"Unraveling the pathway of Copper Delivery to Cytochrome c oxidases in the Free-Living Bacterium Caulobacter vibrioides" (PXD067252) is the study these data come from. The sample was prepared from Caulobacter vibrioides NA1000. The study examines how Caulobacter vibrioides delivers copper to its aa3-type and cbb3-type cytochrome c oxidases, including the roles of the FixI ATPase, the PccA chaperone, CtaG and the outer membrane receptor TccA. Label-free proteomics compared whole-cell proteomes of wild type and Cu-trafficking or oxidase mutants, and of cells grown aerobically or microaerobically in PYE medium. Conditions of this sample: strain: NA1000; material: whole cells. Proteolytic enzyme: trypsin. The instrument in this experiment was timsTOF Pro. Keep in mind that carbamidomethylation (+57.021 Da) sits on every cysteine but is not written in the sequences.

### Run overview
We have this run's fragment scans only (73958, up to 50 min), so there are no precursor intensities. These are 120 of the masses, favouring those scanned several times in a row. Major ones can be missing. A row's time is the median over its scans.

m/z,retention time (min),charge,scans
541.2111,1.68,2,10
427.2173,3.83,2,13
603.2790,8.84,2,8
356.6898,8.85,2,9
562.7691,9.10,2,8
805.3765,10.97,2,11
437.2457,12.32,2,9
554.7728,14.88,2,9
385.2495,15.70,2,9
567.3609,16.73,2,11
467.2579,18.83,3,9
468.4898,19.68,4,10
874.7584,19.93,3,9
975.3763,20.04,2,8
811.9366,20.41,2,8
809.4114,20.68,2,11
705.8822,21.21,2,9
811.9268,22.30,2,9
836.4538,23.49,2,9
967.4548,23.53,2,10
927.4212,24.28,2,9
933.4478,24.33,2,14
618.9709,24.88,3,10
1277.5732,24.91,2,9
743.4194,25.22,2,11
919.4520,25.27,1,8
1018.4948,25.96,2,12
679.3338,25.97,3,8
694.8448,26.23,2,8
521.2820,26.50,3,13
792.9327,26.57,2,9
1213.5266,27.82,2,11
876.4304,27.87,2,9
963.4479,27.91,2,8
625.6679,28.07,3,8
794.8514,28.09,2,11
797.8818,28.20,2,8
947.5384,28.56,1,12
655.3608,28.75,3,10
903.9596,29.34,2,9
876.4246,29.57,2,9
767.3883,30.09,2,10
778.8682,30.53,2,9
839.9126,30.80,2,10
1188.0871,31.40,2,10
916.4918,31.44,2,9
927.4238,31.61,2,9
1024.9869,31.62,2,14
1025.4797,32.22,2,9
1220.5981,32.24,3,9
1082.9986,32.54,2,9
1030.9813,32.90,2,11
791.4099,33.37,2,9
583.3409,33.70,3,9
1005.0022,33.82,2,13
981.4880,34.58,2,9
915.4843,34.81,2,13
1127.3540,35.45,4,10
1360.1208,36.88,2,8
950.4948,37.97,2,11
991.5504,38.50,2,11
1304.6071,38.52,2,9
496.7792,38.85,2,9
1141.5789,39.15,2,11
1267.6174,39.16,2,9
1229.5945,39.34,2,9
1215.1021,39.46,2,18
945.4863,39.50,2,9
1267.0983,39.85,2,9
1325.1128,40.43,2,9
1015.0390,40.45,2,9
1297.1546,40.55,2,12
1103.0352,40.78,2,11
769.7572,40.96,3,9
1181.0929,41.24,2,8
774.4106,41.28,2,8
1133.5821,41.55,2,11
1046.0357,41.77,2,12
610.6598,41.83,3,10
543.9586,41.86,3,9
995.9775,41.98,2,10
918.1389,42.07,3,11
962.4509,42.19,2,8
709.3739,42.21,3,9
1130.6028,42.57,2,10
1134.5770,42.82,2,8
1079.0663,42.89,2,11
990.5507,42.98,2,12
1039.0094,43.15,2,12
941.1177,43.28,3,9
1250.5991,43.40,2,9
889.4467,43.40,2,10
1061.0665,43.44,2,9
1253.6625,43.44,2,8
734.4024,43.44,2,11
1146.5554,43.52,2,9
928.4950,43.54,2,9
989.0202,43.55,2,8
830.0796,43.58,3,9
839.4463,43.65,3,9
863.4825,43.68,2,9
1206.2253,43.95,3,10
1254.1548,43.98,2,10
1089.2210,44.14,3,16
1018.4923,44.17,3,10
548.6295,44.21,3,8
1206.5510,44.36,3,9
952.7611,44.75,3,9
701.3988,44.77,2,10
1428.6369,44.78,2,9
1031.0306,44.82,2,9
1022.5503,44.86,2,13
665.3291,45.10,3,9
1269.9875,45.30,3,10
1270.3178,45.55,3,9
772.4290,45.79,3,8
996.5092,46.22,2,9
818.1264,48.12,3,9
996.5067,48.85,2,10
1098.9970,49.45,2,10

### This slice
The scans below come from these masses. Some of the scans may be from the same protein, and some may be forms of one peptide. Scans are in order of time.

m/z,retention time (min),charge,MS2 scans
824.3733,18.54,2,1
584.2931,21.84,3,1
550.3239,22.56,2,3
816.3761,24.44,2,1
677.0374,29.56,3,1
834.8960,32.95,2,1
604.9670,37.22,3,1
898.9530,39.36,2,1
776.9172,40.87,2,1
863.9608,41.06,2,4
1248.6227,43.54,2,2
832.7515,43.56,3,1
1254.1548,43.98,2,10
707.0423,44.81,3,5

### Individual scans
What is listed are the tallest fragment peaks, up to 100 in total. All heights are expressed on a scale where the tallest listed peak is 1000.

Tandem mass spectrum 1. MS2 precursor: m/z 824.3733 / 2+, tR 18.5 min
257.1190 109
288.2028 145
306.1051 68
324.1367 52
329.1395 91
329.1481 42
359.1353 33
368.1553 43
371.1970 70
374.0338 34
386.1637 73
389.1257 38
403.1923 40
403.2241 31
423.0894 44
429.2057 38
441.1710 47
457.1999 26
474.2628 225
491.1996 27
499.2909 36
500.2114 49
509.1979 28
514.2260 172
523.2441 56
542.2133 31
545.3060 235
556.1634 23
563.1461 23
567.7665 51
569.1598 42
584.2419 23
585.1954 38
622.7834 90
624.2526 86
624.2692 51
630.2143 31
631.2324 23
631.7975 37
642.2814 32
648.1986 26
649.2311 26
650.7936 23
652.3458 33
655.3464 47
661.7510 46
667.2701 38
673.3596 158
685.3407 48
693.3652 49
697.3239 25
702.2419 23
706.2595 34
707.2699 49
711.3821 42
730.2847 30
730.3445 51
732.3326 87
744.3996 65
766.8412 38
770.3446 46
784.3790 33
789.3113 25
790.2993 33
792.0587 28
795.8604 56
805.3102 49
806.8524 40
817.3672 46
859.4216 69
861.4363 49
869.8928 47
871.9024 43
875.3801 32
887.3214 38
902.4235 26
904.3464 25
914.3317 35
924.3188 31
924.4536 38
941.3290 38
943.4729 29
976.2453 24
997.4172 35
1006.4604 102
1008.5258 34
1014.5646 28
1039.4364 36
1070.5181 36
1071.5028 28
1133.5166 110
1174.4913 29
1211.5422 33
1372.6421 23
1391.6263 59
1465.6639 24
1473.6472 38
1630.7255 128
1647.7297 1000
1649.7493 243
Peak labels: 288.2028 -> y2 | 329.1481 -> internal QAE | 368.1553 -> b4-H2O | 386.1637 -> b4 | 403.2241 -> y3 | 474.2628 -> y4 | 514.2260 -> b5 | 545.3060 -> y5 | 567.7665 -> y10++ | 622.7834 -> y11-H2O++ | 624.2692 -> b6-H2O | 631.7975 -> y11++ | 642.2814 -> b6 | 655.3464 -> y6-H2O | 673.3596 -> y6 | 744.3996 -> y7 | 789.3113 -> b7 | 795.8604 -> y14++ | 859.4216 -> y8 | 887.3214 -> b8-NH3 | 904.3464 -> b8 | 1006.4604 -> y9 | 1039.4364 -> b10-CH4SO | 1070.5181 -> y10-CH4SO | 1174.4913 -> b11 | 1391.6263 -> y12 | 1473.6472 -> b14 | 1647.7297 -> p
Candidate: GQAEQQM[Oxidation]DAQAADLR
Conf.: 99%
Also possible: none

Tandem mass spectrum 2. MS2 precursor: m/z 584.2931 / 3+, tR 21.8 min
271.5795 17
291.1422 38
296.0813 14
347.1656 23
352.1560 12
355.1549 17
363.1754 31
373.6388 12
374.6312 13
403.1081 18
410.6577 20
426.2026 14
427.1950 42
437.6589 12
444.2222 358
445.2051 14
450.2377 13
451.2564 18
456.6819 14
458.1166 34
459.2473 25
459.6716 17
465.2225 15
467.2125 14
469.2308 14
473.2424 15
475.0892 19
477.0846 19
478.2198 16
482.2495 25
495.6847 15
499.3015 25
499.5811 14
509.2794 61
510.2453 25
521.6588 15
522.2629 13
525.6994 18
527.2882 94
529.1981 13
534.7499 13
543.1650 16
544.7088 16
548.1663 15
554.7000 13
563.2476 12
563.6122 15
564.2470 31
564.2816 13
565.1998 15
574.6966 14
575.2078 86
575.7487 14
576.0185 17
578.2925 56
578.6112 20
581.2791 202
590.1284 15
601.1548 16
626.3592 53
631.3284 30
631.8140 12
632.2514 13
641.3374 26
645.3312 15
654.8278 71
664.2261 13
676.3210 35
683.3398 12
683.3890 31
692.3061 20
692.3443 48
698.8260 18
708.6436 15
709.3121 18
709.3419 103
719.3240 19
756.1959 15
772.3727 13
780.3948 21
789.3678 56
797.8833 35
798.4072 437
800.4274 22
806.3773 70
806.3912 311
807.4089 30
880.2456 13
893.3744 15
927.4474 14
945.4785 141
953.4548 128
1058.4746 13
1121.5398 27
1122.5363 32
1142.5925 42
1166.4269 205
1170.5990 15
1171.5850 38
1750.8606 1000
Peak labels: 291.1422 -> y5++ | 347.1656 -> y3 | 363.1754 -> internal PQH | 426.2026 -> y4-H2O | 427.1950 -> y4-NH3 | 444.2222 -> y4 | 473.2424 -> b9++ | 499.3015 -> a5 | 509.2794 -> b5-H2O | 510.2453 -> internal FPQH | 527.2882 -> b5 | 534.7499 -> y9++ | 563.2476 -> y10++ | 564.2470 -> y5-NH3 | 578.2925 -> p-H2O+++ | 578.6112 -> p-NH3+++ | 581.2791 -> y5 | 626.3592 -> b6 | 645.3312 -> b12-H2O++ | 683.3890 -> b7 | 692.3061 -> y6-NH3 | 698.8260 -> y13++ | 709.3419 -> y6 | 780.3948 -> b8-H2O | 789.3678 -> y7-NH3 | 797.8833 -> y15++ | 798.4072 -> b8 | 806.3912 -> y7 | 945.4785 -> b9 | 953.4548 -> y8 | 1142.5925 -> a11 | 1170.5990 -> b11 | 1750.8606 -> p
Candidate: RPTATVGDFPQHPGDR
Conf.: 99%
Also possible: none

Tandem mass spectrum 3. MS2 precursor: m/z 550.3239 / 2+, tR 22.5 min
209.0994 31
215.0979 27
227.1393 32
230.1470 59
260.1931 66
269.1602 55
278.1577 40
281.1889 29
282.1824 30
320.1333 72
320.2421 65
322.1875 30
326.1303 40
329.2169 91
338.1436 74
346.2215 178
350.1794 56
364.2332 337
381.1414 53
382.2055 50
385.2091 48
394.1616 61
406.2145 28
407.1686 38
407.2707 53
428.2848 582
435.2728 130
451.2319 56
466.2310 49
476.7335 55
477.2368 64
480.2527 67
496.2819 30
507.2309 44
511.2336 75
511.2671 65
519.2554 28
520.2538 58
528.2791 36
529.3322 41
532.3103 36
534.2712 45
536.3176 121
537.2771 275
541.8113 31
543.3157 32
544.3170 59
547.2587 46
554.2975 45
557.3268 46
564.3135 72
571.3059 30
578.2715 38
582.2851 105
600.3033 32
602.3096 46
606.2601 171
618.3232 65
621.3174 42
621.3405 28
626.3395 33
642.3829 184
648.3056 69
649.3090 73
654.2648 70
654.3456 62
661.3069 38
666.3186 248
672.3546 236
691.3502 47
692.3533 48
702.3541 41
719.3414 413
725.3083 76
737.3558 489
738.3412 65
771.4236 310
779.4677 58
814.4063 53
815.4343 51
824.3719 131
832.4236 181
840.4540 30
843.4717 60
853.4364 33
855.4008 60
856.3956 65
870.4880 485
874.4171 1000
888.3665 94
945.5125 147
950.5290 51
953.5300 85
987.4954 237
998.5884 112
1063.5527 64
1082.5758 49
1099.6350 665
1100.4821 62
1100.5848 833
Peak labels: 230.1470 -> b2 | 260.1931 -> y2 | 282.1824 -> internal PAL | 329.2169 -> b3 | 385.2091 -> b7++ | 428.2848 -> y4 | 529.3322 -> a5 | 541.8113 -> p-NH3++ | 543.3157 -> y5 | 557.3268 -> b5 | 642.3829 -> y6 | 654.3456 -> b6-H2O | 672.3546 -> b6 | 771.4236 -> y7 | 840.4540 -> b8 | 870.4880 -> y8 | 953.5300 -> b9 | 998.5884 -> y9 | 1099.6350 -> p
Candidate: TKVEVDPALK
Conf.: 99%
Also possible: none

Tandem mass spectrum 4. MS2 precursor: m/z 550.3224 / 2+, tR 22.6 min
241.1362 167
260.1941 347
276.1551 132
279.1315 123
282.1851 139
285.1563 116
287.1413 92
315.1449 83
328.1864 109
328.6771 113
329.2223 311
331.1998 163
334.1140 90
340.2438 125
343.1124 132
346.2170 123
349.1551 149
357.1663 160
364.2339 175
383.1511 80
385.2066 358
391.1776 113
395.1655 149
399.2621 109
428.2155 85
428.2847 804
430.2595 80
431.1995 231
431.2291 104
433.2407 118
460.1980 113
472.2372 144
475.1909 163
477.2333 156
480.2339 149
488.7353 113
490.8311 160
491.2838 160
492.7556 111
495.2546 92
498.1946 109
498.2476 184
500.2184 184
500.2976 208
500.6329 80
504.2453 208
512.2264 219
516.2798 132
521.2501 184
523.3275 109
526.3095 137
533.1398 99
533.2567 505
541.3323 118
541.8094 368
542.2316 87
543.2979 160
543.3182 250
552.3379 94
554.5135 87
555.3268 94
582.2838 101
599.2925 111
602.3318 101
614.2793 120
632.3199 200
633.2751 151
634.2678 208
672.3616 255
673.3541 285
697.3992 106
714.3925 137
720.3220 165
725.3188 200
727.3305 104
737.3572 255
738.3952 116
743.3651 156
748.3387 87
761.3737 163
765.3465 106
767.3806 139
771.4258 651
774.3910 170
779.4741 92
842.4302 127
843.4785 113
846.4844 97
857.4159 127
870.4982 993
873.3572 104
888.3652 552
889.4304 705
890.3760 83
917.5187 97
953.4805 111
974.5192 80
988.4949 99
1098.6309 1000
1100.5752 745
The same precursor as scan 3 and at about the same time. Shared peaks include that scan's b3, b6, b7++, y2, y4, y5, y7 and y8.
Peak labels: 260.1941 -> y2 | 328.1864 -> internal VEV | 329.2223 -> b3 | 385.2066 -> b7++ | 428.2847 -> y4 | 491.2838 -> y9-NH3++ | 541.8094 -> p-NH3++ | 543.3182 -> y5 | 672.3616 -> b6 | 771.4258 -> y7 | 870.4982 -> y8
Candidate: TKVEVDPALK
Conf.: 99%
Also possible: none

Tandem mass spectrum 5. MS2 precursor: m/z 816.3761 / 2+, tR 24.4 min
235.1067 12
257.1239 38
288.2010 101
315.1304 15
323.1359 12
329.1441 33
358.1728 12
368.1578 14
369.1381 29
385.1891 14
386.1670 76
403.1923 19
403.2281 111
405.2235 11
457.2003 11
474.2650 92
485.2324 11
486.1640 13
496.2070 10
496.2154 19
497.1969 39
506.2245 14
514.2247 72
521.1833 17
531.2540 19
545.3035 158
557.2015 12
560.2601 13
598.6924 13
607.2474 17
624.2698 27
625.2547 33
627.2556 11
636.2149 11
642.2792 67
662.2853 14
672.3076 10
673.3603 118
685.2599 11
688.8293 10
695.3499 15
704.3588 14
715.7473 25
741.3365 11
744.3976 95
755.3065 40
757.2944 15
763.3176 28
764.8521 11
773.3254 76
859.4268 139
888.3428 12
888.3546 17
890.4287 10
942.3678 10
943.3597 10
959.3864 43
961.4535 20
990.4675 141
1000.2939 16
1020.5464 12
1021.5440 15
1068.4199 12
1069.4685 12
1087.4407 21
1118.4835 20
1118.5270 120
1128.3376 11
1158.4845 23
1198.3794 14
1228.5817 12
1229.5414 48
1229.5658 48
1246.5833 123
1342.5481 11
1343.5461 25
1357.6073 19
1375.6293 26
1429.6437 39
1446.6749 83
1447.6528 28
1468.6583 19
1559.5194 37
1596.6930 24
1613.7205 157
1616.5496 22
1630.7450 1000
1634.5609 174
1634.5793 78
Relative to scan 1, the neutral mass is about 15.99 Da lighter. The peaks in common include that scan's b6, y2, y3, y4, y5, y6, y7 and y8. Shifted by that mass: that scan's b7 to 773.3254, b8 to 888.3546, b11 to 1158.4845, y9 to 990.4675, y12 to 1375.6293.
Peak labels: 257.1239 -> b3 | 288.2010 -> y2 | 315.1304 -> internal DAQ | 329.1441 -> internal QAE | 358.1728 -> a4 | 368.1578 -> b4-H2O | 369.1381 -> b4-NH3 | 386.1670 -> b4 | 403.2281 -> y3 | 457.2003 -> internal QAEQ | 474.2650 -> y4 | 496.2154 -> b5-H2O | 497.1969 -> b5-NH3 | 514.2247 -> b5 | 545.3035 -> y5 | 624.2698 -> b6-H2O | 625.2547 -> b6-NH3 | 642.2792 -> b6 | 673.3603 -> y6 | 744.3976 -> y7 | 755.3065 -> b7-H2O | 773.3254 -> b7 | 859.4268 -> y8 | 888.3546 -> b8 | 942.3678 -> b9-NH3 | 959.3864 -> b9 | 990.4675 -> y9 | 1087.4407 -> b10 | 1118.5270 -> y10 | 1158.4845 -> b11 | 1228.5817 -> y11-H2O | 1229.5658 -> y11-NH3 | 1246.5833 -> y11 | 1357.6073 -> y12-H2O | 1375.6293 -> y12 | 1429.6437 -> y13-NH3 | 1446.6749 -> y13
Candidate: GQAEQQMDAQAADLR
Conf.: 99%
Also possible: none

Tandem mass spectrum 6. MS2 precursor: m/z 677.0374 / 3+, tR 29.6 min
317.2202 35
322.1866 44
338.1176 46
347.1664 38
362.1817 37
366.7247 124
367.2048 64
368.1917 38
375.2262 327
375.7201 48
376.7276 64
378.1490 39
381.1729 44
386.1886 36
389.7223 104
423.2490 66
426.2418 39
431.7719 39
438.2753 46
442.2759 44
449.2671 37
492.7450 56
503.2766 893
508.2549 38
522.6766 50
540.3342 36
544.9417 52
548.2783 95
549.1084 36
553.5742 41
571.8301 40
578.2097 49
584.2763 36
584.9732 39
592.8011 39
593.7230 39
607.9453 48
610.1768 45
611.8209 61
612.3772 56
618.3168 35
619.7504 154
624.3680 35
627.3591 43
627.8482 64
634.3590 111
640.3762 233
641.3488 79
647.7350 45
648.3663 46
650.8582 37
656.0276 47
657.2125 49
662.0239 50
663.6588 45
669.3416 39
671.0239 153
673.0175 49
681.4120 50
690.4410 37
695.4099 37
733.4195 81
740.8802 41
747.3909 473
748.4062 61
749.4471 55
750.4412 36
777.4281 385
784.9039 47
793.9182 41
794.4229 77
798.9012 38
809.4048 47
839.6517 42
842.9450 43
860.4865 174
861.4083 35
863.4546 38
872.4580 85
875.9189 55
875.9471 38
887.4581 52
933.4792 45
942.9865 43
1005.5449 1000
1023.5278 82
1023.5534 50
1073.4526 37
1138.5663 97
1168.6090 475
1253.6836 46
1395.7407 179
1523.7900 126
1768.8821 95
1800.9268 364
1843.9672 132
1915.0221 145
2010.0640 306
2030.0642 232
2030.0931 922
Peak labels: -
Candidate: not identified
Several fragments fit a peptide of similar m/z: LATRPTHLDYLNQSTGLK (3+), giving 317.2202 -> y3 | 442.2759 -> b4 | 640.3762 -> b6 | 860.4865 -> y8 | 1005.5449 -> b9 | 1023.5534 -> y9 | 1138.5663 -> y10 | 1168.6090 -> b10 | 1395.7407 -> b12 | 1523.7900 -> b13 | 1843.9672 -> y16

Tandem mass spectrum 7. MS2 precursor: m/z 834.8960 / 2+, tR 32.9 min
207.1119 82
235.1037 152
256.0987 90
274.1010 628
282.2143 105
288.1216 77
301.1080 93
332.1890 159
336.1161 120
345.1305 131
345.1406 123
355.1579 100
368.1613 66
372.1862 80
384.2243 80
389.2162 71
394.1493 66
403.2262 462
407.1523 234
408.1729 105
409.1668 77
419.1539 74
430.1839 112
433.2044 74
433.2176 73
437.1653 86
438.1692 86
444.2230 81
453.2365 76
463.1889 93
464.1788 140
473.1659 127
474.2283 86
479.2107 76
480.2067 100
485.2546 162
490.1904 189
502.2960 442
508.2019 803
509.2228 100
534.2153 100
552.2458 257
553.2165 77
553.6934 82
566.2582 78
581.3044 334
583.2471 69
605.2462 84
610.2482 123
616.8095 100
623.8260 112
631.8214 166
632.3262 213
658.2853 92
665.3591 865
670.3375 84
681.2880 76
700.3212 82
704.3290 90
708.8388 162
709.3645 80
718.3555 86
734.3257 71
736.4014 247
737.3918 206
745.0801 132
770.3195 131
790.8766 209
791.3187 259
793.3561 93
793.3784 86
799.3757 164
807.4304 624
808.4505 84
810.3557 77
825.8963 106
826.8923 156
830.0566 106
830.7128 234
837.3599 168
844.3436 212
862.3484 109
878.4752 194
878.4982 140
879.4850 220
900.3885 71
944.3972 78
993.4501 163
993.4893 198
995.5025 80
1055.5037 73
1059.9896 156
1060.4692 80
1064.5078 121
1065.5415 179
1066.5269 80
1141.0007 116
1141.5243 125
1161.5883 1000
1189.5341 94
Peak labels: 207.1119 -> a2 | 235.1037 -> b2 | 274.1010 -> internal GDT | 332.1890 -> y3 | 336.1161 -> internal YGD | 355.1579 -> internal PADA | 403.2262 -> y4 | 407.1523 -> b4 | 437.1653 -> internal YGDT | 480.2067 -> a5 | 490.1904 -> b5-H2O | 502.2960 -> y5 | 508.2019 -> b5 | 581.3044 -> y12++ | 605.2462 -> b6 | 631.8214 -> y13++ | 632.3262 -> y13++ isotope | 658.2853 -> b7-H2O | 665.3591 -> y6 | 708.8388 -> y15-H2O++ | 736.4014 -> y7 | 790.8766 -> y16-NH3++ | 791.3187 -> b8 | 799.3757 -> y16++ | 807.4304 -> y8 | 825.8963 -> p-H2O++ | 844.3436 -> b9-H2O | 862.3484 -> b9 | 878.4752 -> y9 | 993.4893 -> y10 | 1161.5883 -> y12
Candidate: AYGDTPADAAAYVANAK
Conf.: 99%
Also possible: none

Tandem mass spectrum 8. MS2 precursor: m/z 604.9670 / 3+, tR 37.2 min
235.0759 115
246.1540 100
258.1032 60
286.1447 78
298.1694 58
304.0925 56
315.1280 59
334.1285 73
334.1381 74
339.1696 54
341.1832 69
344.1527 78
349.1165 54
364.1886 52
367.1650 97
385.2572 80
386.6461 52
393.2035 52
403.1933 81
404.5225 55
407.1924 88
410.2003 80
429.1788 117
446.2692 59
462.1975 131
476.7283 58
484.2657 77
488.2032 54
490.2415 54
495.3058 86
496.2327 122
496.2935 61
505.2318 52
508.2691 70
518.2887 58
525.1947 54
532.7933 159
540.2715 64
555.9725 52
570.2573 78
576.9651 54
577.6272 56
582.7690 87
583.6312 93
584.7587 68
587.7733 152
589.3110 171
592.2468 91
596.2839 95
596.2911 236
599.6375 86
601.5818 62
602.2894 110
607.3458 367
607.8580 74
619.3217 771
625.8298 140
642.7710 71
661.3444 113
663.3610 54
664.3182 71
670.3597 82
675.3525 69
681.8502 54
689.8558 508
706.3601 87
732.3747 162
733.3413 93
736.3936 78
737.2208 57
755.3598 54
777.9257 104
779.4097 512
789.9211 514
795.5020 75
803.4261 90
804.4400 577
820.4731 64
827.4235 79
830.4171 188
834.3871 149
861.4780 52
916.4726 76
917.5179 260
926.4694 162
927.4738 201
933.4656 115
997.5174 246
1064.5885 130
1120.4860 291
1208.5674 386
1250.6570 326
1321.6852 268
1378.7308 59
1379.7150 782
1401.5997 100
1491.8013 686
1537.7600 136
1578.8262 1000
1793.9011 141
Peak labels: 235.0759 -> b2 | 246.1540 -> y2 | 304.0925 -> b3-H2O | 315.1280 -> internal GAAD | 334.1381 -> internal ADF | 505.2318 -> y4-NH3 | 532.7933 -> y9++ | 602.2894 -> y5-NH3 | 619.3217 -> y5 | 625.8298 -> y11++ | 661.3444 -> y12++ | 689.8558 -> y13++ | 789.9211 -> y15++ | 804.4400 -> y7 | 917.5179 -> y8 | 1064.5885 -> y9 | 1250.6570 -> y11 | 1321.6852 -> y12 | 1378.7308 -> y13 | 1491.8013 -> y14 | 1578.8262 -> y15
Candidate: SM[Oxidation]SLGAADFIGKPFEAR
Conf.: 99%
Also possible: none

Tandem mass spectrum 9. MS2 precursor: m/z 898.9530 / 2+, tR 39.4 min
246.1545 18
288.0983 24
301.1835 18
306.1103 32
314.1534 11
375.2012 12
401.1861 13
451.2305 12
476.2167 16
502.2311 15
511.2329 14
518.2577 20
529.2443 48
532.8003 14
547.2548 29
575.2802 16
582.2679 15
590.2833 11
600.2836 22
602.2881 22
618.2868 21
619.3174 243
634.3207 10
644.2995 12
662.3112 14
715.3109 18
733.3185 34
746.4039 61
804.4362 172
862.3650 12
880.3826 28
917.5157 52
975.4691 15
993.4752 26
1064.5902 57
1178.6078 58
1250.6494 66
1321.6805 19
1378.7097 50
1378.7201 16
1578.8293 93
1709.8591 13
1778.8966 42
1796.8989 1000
Compared with scan 8, the neutral mass is about 15.99 Da lighter. Recurring here: scan 8's y7, y8, y9, y9++, y11, y12, y13 and y15.
Peak labels: 246.1545 -> y2 | 288.0983 -> b3-H2O | 306.1103 -> b3 | 375.2012 -> y3 | 401.1861 -> b4-H2O | 476.2167 -> b5 | 529.2443 -> b6-H2O | 532.8003 -> y9++ | 547.2548 -> b6 | 600.2836 -> b7-H2O | 602.2881 -> y5-NH3 | 618.2868 -> b7 | 619.3174 -> y5 | 715.3109 -> b8-H2O | 733.3185 -> b8 | 746.4039 -> y14++ | 804.4362 -> y7 | 862.3650 -> b9-H2O | 880.3826 -> b9 | 917.5157 -> y8 | 975.4691 -> b10-H2O | 993.4752 -> b10 | 1064.5902 -> y9 | 1178.6078 -> b12 | 1250.6494 -> y11 | 1321.6805 -> y12 | 1378.7097 -> y13 | 1578.8293 -> y15 | 1709.8591 -> y16 | 1796.8989 -> p
Candidate: SMSLGAADFIGKPFEAR
Conf.: 99%
Also possible: none

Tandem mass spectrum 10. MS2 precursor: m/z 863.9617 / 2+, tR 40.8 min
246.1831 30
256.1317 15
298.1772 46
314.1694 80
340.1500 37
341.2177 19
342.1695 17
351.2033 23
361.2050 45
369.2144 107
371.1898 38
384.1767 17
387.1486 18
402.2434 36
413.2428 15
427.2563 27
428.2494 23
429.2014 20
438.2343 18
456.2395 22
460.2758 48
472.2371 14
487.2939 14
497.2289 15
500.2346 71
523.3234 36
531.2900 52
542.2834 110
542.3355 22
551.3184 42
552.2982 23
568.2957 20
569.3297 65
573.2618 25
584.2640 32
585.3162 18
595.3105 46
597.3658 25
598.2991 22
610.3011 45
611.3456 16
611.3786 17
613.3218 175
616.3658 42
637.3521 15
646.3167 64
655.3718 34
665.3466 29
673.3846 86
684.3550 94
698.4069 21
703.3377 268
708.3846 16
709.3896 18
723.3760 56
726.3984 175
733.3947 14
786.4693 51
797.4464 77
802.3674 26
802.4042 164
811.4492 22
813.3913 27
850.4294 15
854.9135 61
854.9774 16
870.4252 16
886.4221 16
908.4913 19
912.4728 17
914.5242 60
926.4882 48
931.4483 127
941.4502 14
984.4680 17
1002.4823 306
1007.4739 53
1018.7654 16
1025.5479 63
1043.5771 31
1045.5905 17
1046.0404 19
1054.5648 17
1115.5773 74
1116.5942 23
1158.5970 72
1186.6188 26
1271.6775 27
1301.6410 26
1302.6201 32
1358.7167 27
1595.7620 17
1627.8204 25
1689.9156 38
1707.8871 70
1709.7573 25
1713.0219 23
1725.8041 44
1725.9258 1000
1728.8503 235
Peak labels: 246.1831 -> y2 | 298.1772 -> b3 | 341.2177 -> a4 | 351.2033 -> b4-H2O | 361.2050 -> y3 | 369.2144 -> b4 | 428.2494 -> a5 | 438.2343 -> b5-H2O | 456.2395 -> b5 | 460.2758 -> y4 | 551.3184 -> b6-H2O | 569.3297 -> b6 | 616.3658 -> y6 | 655.3718 -> y7-H2O | 673.3846 -> y7 | 684.3550 -> b7 | 786.4693 -> y8 | 811.4492 -> y17-H2O++ | 813.3913 -> b8 | 870.4252 -> b9 | 914.5242 -> y10 | 941.4502 -> b10 | 1025.5479 -> y11-H2O | 1043.5771 -> y11 | 1158.5970 -> y12 | 1271.6775 -> y13 | 1358.7167 -> y14
Candidate: SPLASLDEGALGGVVDVK
Conf.: 99%
Also possible: none
Probable second peptide in the scan: LAELDALAEVGDEAGVR (2+), giving 314.1694 -> b3 | 402.2434 -> y4 | 427.2563 -> b4 | 531.2900 -> y5 | 542.2834 -> b5 | 613.3218 -> b6 | 646.3167 -> y6 | 703.3377 -> y7 | 726.3984 -> b7 | 802.4042 -> y8 | 931.4483 -> y9 | 1002.4823 -> y10

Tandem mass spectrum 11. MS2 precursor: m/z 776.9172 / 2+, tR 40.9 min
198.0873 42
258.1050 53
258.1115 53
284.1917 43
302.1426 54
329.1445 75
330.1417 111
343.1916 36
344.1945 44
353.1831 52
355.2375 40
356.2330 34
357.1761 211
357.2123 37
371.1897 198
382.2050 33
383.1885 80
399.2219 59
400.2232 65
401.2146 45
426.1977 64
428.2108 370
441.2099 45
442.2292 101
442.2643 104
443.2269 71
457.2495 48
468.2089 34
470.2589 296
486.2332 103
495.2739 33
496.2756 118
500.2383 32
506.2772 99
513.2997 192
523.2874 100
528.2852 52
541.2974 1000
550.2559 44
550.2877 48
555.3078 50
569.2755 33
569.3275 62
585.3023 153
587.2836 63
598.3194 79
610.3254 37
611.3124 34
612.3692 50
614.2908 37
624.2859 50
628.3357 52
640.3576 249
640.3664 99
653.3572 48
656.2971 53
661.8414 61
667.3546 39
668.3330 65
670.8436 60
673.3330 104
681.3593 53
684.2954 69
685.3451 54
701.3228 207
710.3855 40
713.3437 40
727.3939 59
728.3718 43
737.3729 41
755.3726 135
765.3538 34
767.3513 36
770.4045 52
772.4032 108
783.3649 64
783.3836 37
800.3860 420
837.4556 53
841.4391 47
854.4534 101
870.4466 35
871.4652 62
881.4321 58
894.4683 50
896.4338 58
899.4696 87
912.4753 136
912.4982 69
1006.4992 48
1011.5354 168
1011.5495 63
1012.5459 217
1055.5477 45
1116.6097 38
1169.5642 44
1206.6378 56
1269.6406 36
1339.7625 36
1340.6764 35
Peak labels: -
Candidate: unidentified

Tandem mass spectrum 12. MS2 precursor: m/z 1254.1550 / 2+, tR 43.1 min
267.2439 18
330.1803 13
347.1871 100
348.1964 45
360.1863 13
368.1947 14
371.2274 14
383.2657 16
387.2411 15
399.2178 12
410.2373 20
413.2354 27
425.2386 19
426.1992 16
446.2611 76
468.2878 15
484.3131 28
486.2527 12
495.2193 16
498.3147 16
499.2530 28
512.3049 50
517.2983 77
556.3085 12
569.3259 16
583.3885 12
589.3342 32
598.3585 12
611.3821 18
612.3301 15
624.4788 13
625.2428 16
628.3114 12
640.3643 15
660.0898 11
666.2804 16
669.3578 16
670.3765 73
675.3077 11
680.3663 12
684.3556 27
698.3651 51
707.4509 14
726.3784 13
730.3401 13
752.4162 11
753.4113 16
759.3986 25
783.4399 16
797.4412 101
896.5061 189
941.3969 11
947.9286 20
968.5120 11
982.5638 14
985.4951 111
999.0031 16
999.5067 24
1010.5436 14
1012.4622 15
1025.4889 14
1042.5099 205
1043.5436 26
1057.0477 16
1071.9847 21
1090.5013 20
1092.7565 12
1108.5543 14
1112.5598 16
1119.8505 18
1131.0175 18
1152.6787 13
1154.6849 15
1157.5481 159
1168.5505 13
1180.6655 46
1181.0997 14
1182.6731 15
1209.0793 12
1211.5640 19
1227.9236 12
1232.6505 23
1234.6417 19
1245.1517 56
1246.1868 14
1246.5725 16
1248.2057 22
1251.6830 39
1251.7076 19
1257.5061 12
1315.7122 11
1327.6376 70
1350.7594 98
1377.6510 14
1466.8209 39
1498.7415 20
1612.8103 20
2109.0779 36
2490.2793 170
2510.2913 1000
Peak labels: -
Candidate: no peptide assigned
Several fragments fit a peptide of similar m/z: VGELIGEVVNGLAVNGPEGNAAVEAK (2+), giving 446.2611 -> y4 | 512.3049 -> b5 | 517.2983 -> y5 | 569.3259 -> b6 | 759.3986 -> y8 | 797.4412 -> b8 | 896.5061 -> b9 | 985.4951 -> y10 | 1042.5099 -> y11 | 1350.7594 -> b14

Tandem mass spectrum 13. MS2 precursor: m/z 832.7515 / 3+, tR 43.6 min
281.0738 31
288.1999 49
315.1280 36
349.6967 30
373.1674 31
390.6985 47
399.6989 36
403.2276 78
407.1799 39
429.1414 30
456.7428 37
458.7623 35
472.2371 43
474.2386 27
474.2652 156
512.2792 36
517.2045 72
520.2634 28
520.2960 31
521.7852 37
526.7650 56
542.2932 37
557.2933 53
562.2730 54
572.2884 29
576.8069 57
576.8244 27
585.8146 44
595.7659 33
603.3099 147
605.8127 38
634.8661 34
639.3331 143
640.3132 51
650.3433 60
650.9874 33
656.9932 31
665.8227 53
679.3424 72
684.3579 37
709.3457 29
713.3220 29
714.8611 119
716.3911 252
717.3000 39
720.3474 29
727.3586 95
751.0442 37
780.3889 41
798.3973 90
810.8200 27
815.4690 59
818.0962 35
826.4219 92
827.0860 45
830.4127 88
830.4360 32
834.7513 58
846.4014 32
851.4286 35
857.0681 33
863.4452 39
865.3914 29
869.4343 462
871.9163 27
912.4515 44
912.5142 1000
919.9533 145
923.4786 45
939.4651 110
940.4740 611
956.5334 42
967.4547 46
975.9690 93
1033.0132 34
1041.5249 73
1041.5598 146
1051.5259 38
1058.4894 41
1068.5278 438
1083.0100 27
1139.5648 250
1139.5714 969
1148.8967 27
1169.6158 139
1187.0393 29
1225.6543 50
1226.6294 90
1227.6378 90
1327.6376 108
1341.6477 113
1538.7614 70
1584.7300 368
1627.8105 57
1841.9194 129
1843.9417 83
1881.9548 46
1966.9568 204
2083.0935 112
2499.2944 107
Peak labels: 288.1999 -> y2 | 315.1280 -> internal GQE | 349.6967 -> y6-H2O++ | 403.2276 -> y3 | 474.2652 -> y4 | 512.2792 -> y9-H2O++ | 576.8069 -> y10-NH3++ | 603.3099 -> y5 | 679.3424 -> y12++ | 709.3457 -> b7-H2O | 714.8611 -> y13++ | 716.3911 -> y6 | 727.3586 -> b7 | 780.3889 -> b8-H2O | 798.3973 -> b8 | 815.4690 -> y7 | 827.0860 -> p-NH3+++ | 851.4286 -> b9-H2O | 869.4343 -> b9 | 912.5142 -> y8 | 919.9533 -> y18-H2O++ | 940.4740 -> b10 | 1041.5598 -> y9 | 1068.5278 -> b11 | 1139.5714 -> b12 | 1169.6158 -> y10 | 1226.6294 -> y11 | 1227.6378 -> y11 isotope | 1327.6376 -> b14 | 1538.7614 -> y14-H2O | 1584.7300 -> b16 | 1627.8105 -> y15
Candidate: TPEQALSAAAQAMGQEPVIEADLR
Conf.: 95%
Also possible: none

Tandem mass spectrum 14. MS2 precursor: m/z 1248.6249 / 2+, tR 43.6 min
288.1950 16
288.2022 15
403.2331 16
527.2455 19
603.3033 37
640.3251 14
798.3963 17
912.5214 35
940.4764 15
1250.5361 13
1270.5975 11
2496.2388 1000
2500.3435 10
Same neutral mass as scan 13, at another charge and at about the same time. The peaks in common include scan 13's b8, b10, y2, y3, y5 and y8.
Peak labels: 288.2022 -> y2 | 403.2331 -> y3 | 527.2455 -> b5 | 603.3033 -> y5 | 640.3251 -> b6 | 798.3963 -> b8 | 912.5214 -> y8 | 940.4764 -> b10 | 1270.5975 -> b13 | 2496.2388 -> p
Candidate: TPEQALSAAAQAMGQEPVIEADLR
Conf.: 90%
Also possible: none

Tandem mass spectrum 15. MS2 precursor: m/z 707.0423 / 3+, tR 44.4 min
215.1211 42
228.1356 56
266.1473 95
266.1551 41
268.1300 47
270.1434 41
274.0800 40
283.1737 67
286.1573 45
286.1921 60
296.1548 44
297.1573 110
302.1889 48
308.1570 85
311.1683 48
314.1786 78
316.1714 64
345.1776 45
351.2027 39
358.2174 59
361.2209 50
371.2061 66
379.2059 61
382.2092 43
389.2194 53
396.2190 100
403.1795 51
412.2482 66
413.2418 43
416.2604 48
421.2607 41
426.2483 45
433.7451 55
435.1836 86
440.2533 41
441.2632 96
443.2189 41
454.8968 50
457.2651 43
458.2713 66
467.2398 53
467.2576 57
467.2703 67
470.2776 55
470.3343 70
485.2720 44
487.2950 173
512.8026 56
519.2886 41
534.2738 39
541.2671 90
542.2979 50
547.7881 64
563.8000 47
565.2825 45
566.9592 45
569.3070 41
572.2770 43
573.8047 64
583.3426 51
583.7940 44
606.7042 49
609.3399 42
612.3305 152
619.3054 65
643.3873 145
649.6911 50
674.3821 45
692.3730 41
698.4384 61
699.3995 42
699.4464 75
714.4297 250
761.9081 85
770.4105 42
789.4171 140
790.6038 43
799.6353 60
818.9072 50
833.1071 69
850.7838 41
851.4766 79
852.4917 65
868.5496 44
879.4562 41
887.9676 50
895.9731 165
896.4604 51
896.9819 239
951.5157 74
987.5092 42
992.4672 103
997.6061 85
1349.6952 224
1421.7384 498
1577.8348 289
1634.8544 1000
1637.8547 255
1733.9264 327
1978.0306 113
Peak labels: 228.1356 -> internal GVA | 311.1683 -> b4-H2O | 416.2604 -> y4 | 426.2483 -> y9++ | 467.2576 -> b6-H2O | 470.2776 -> y5-NH3 | 485.2720 -> b6 | 487.2950 -> y5 | 519.2886 -> y10++ | 542.2979 -> b7 | 547.7881 -> y11++ | 643.3873 -> y7 | 714.4297 -> y8 | 789.4171 -> y18++ | 851.4766 -> y9 | 879.4562 -> b12-H2O | 895.9731 -> y21++ | 1421.7384 -> y16 | 1577.8348 -> y18 | 1634.8544 -> y19 | 1733.9264 -> y20
Candidate: AASVGVGGVAGAGAGWHAGVAVAAR
Conf.: 99%
Also possible: none

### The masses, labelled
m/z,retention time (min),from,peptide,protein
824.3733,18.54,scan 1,GQAEQQM[Oxidation]DAQAADLR,DUF2125 domain-containing protein (A0A0H3CBR5)
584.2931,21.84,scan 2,RPTATVGDFPQHPGDR,Alpha-N-acetylglucosaminidase (A0A0H3C518)
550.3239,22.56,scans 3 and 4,TKVEVDPALK,Alpha-N-acetylglucosaminidase (A0A0H3C518)
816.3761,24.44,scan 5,GQAEQQMDAQAADLR,DUF2125 domain-containing protein (A0A0H3CBR5)
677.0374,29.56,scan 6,not assigned,-
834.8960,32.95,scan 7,AYGDTPADAAAYVANAK,Alpha-N-acetylglucosaminidase (A0A0H3C518)
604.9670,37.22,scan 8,SM[Oxidation]SLGAADFIGKPFEAR,Two-component receiver domain protein (A0A0H3C5W1)
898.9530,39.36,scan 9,SMSLGAADFIGKPFEAR,Two-component receiver domain protein (A0A0H3C5W1)
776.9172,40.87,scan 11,not assigned,-
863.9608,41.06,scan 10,SPLASLDEGALGGVVDVK,TonB-dependent receptor (A0A0H3C7B9)
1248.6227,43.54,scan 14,TPEQALSAAAQAMGQEPVIEADLR,DUF2125 domain-containing protein (A0A0H3CBR5)
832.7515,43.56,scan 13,TPEQALSAAAQAMGQEPVIEADLR,DUF2125 domain-containing protein (A0A0H3CBR5)
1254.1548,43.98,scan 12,not assigned,-
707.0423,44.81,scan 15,AASVGVGGVAGAGAGWHAGVAVAAR,cdzC

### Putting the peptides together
- Scans 1, 5, 13 and 14: 2 peptides of DUF2125 domain-containing protein (CCNA_02304, A0A0H3CBR5). These scans cover residues 44-58 and 298-321 of its 341 residues.
- Scans 2, 3, 4 and 7: 3 peptides of Alpha-N-acetylglucosaminidase (CCNA_00574, A0A0H3C518). These scans cover residues 339-348, 550-565 and 657-673 of its 770 residues.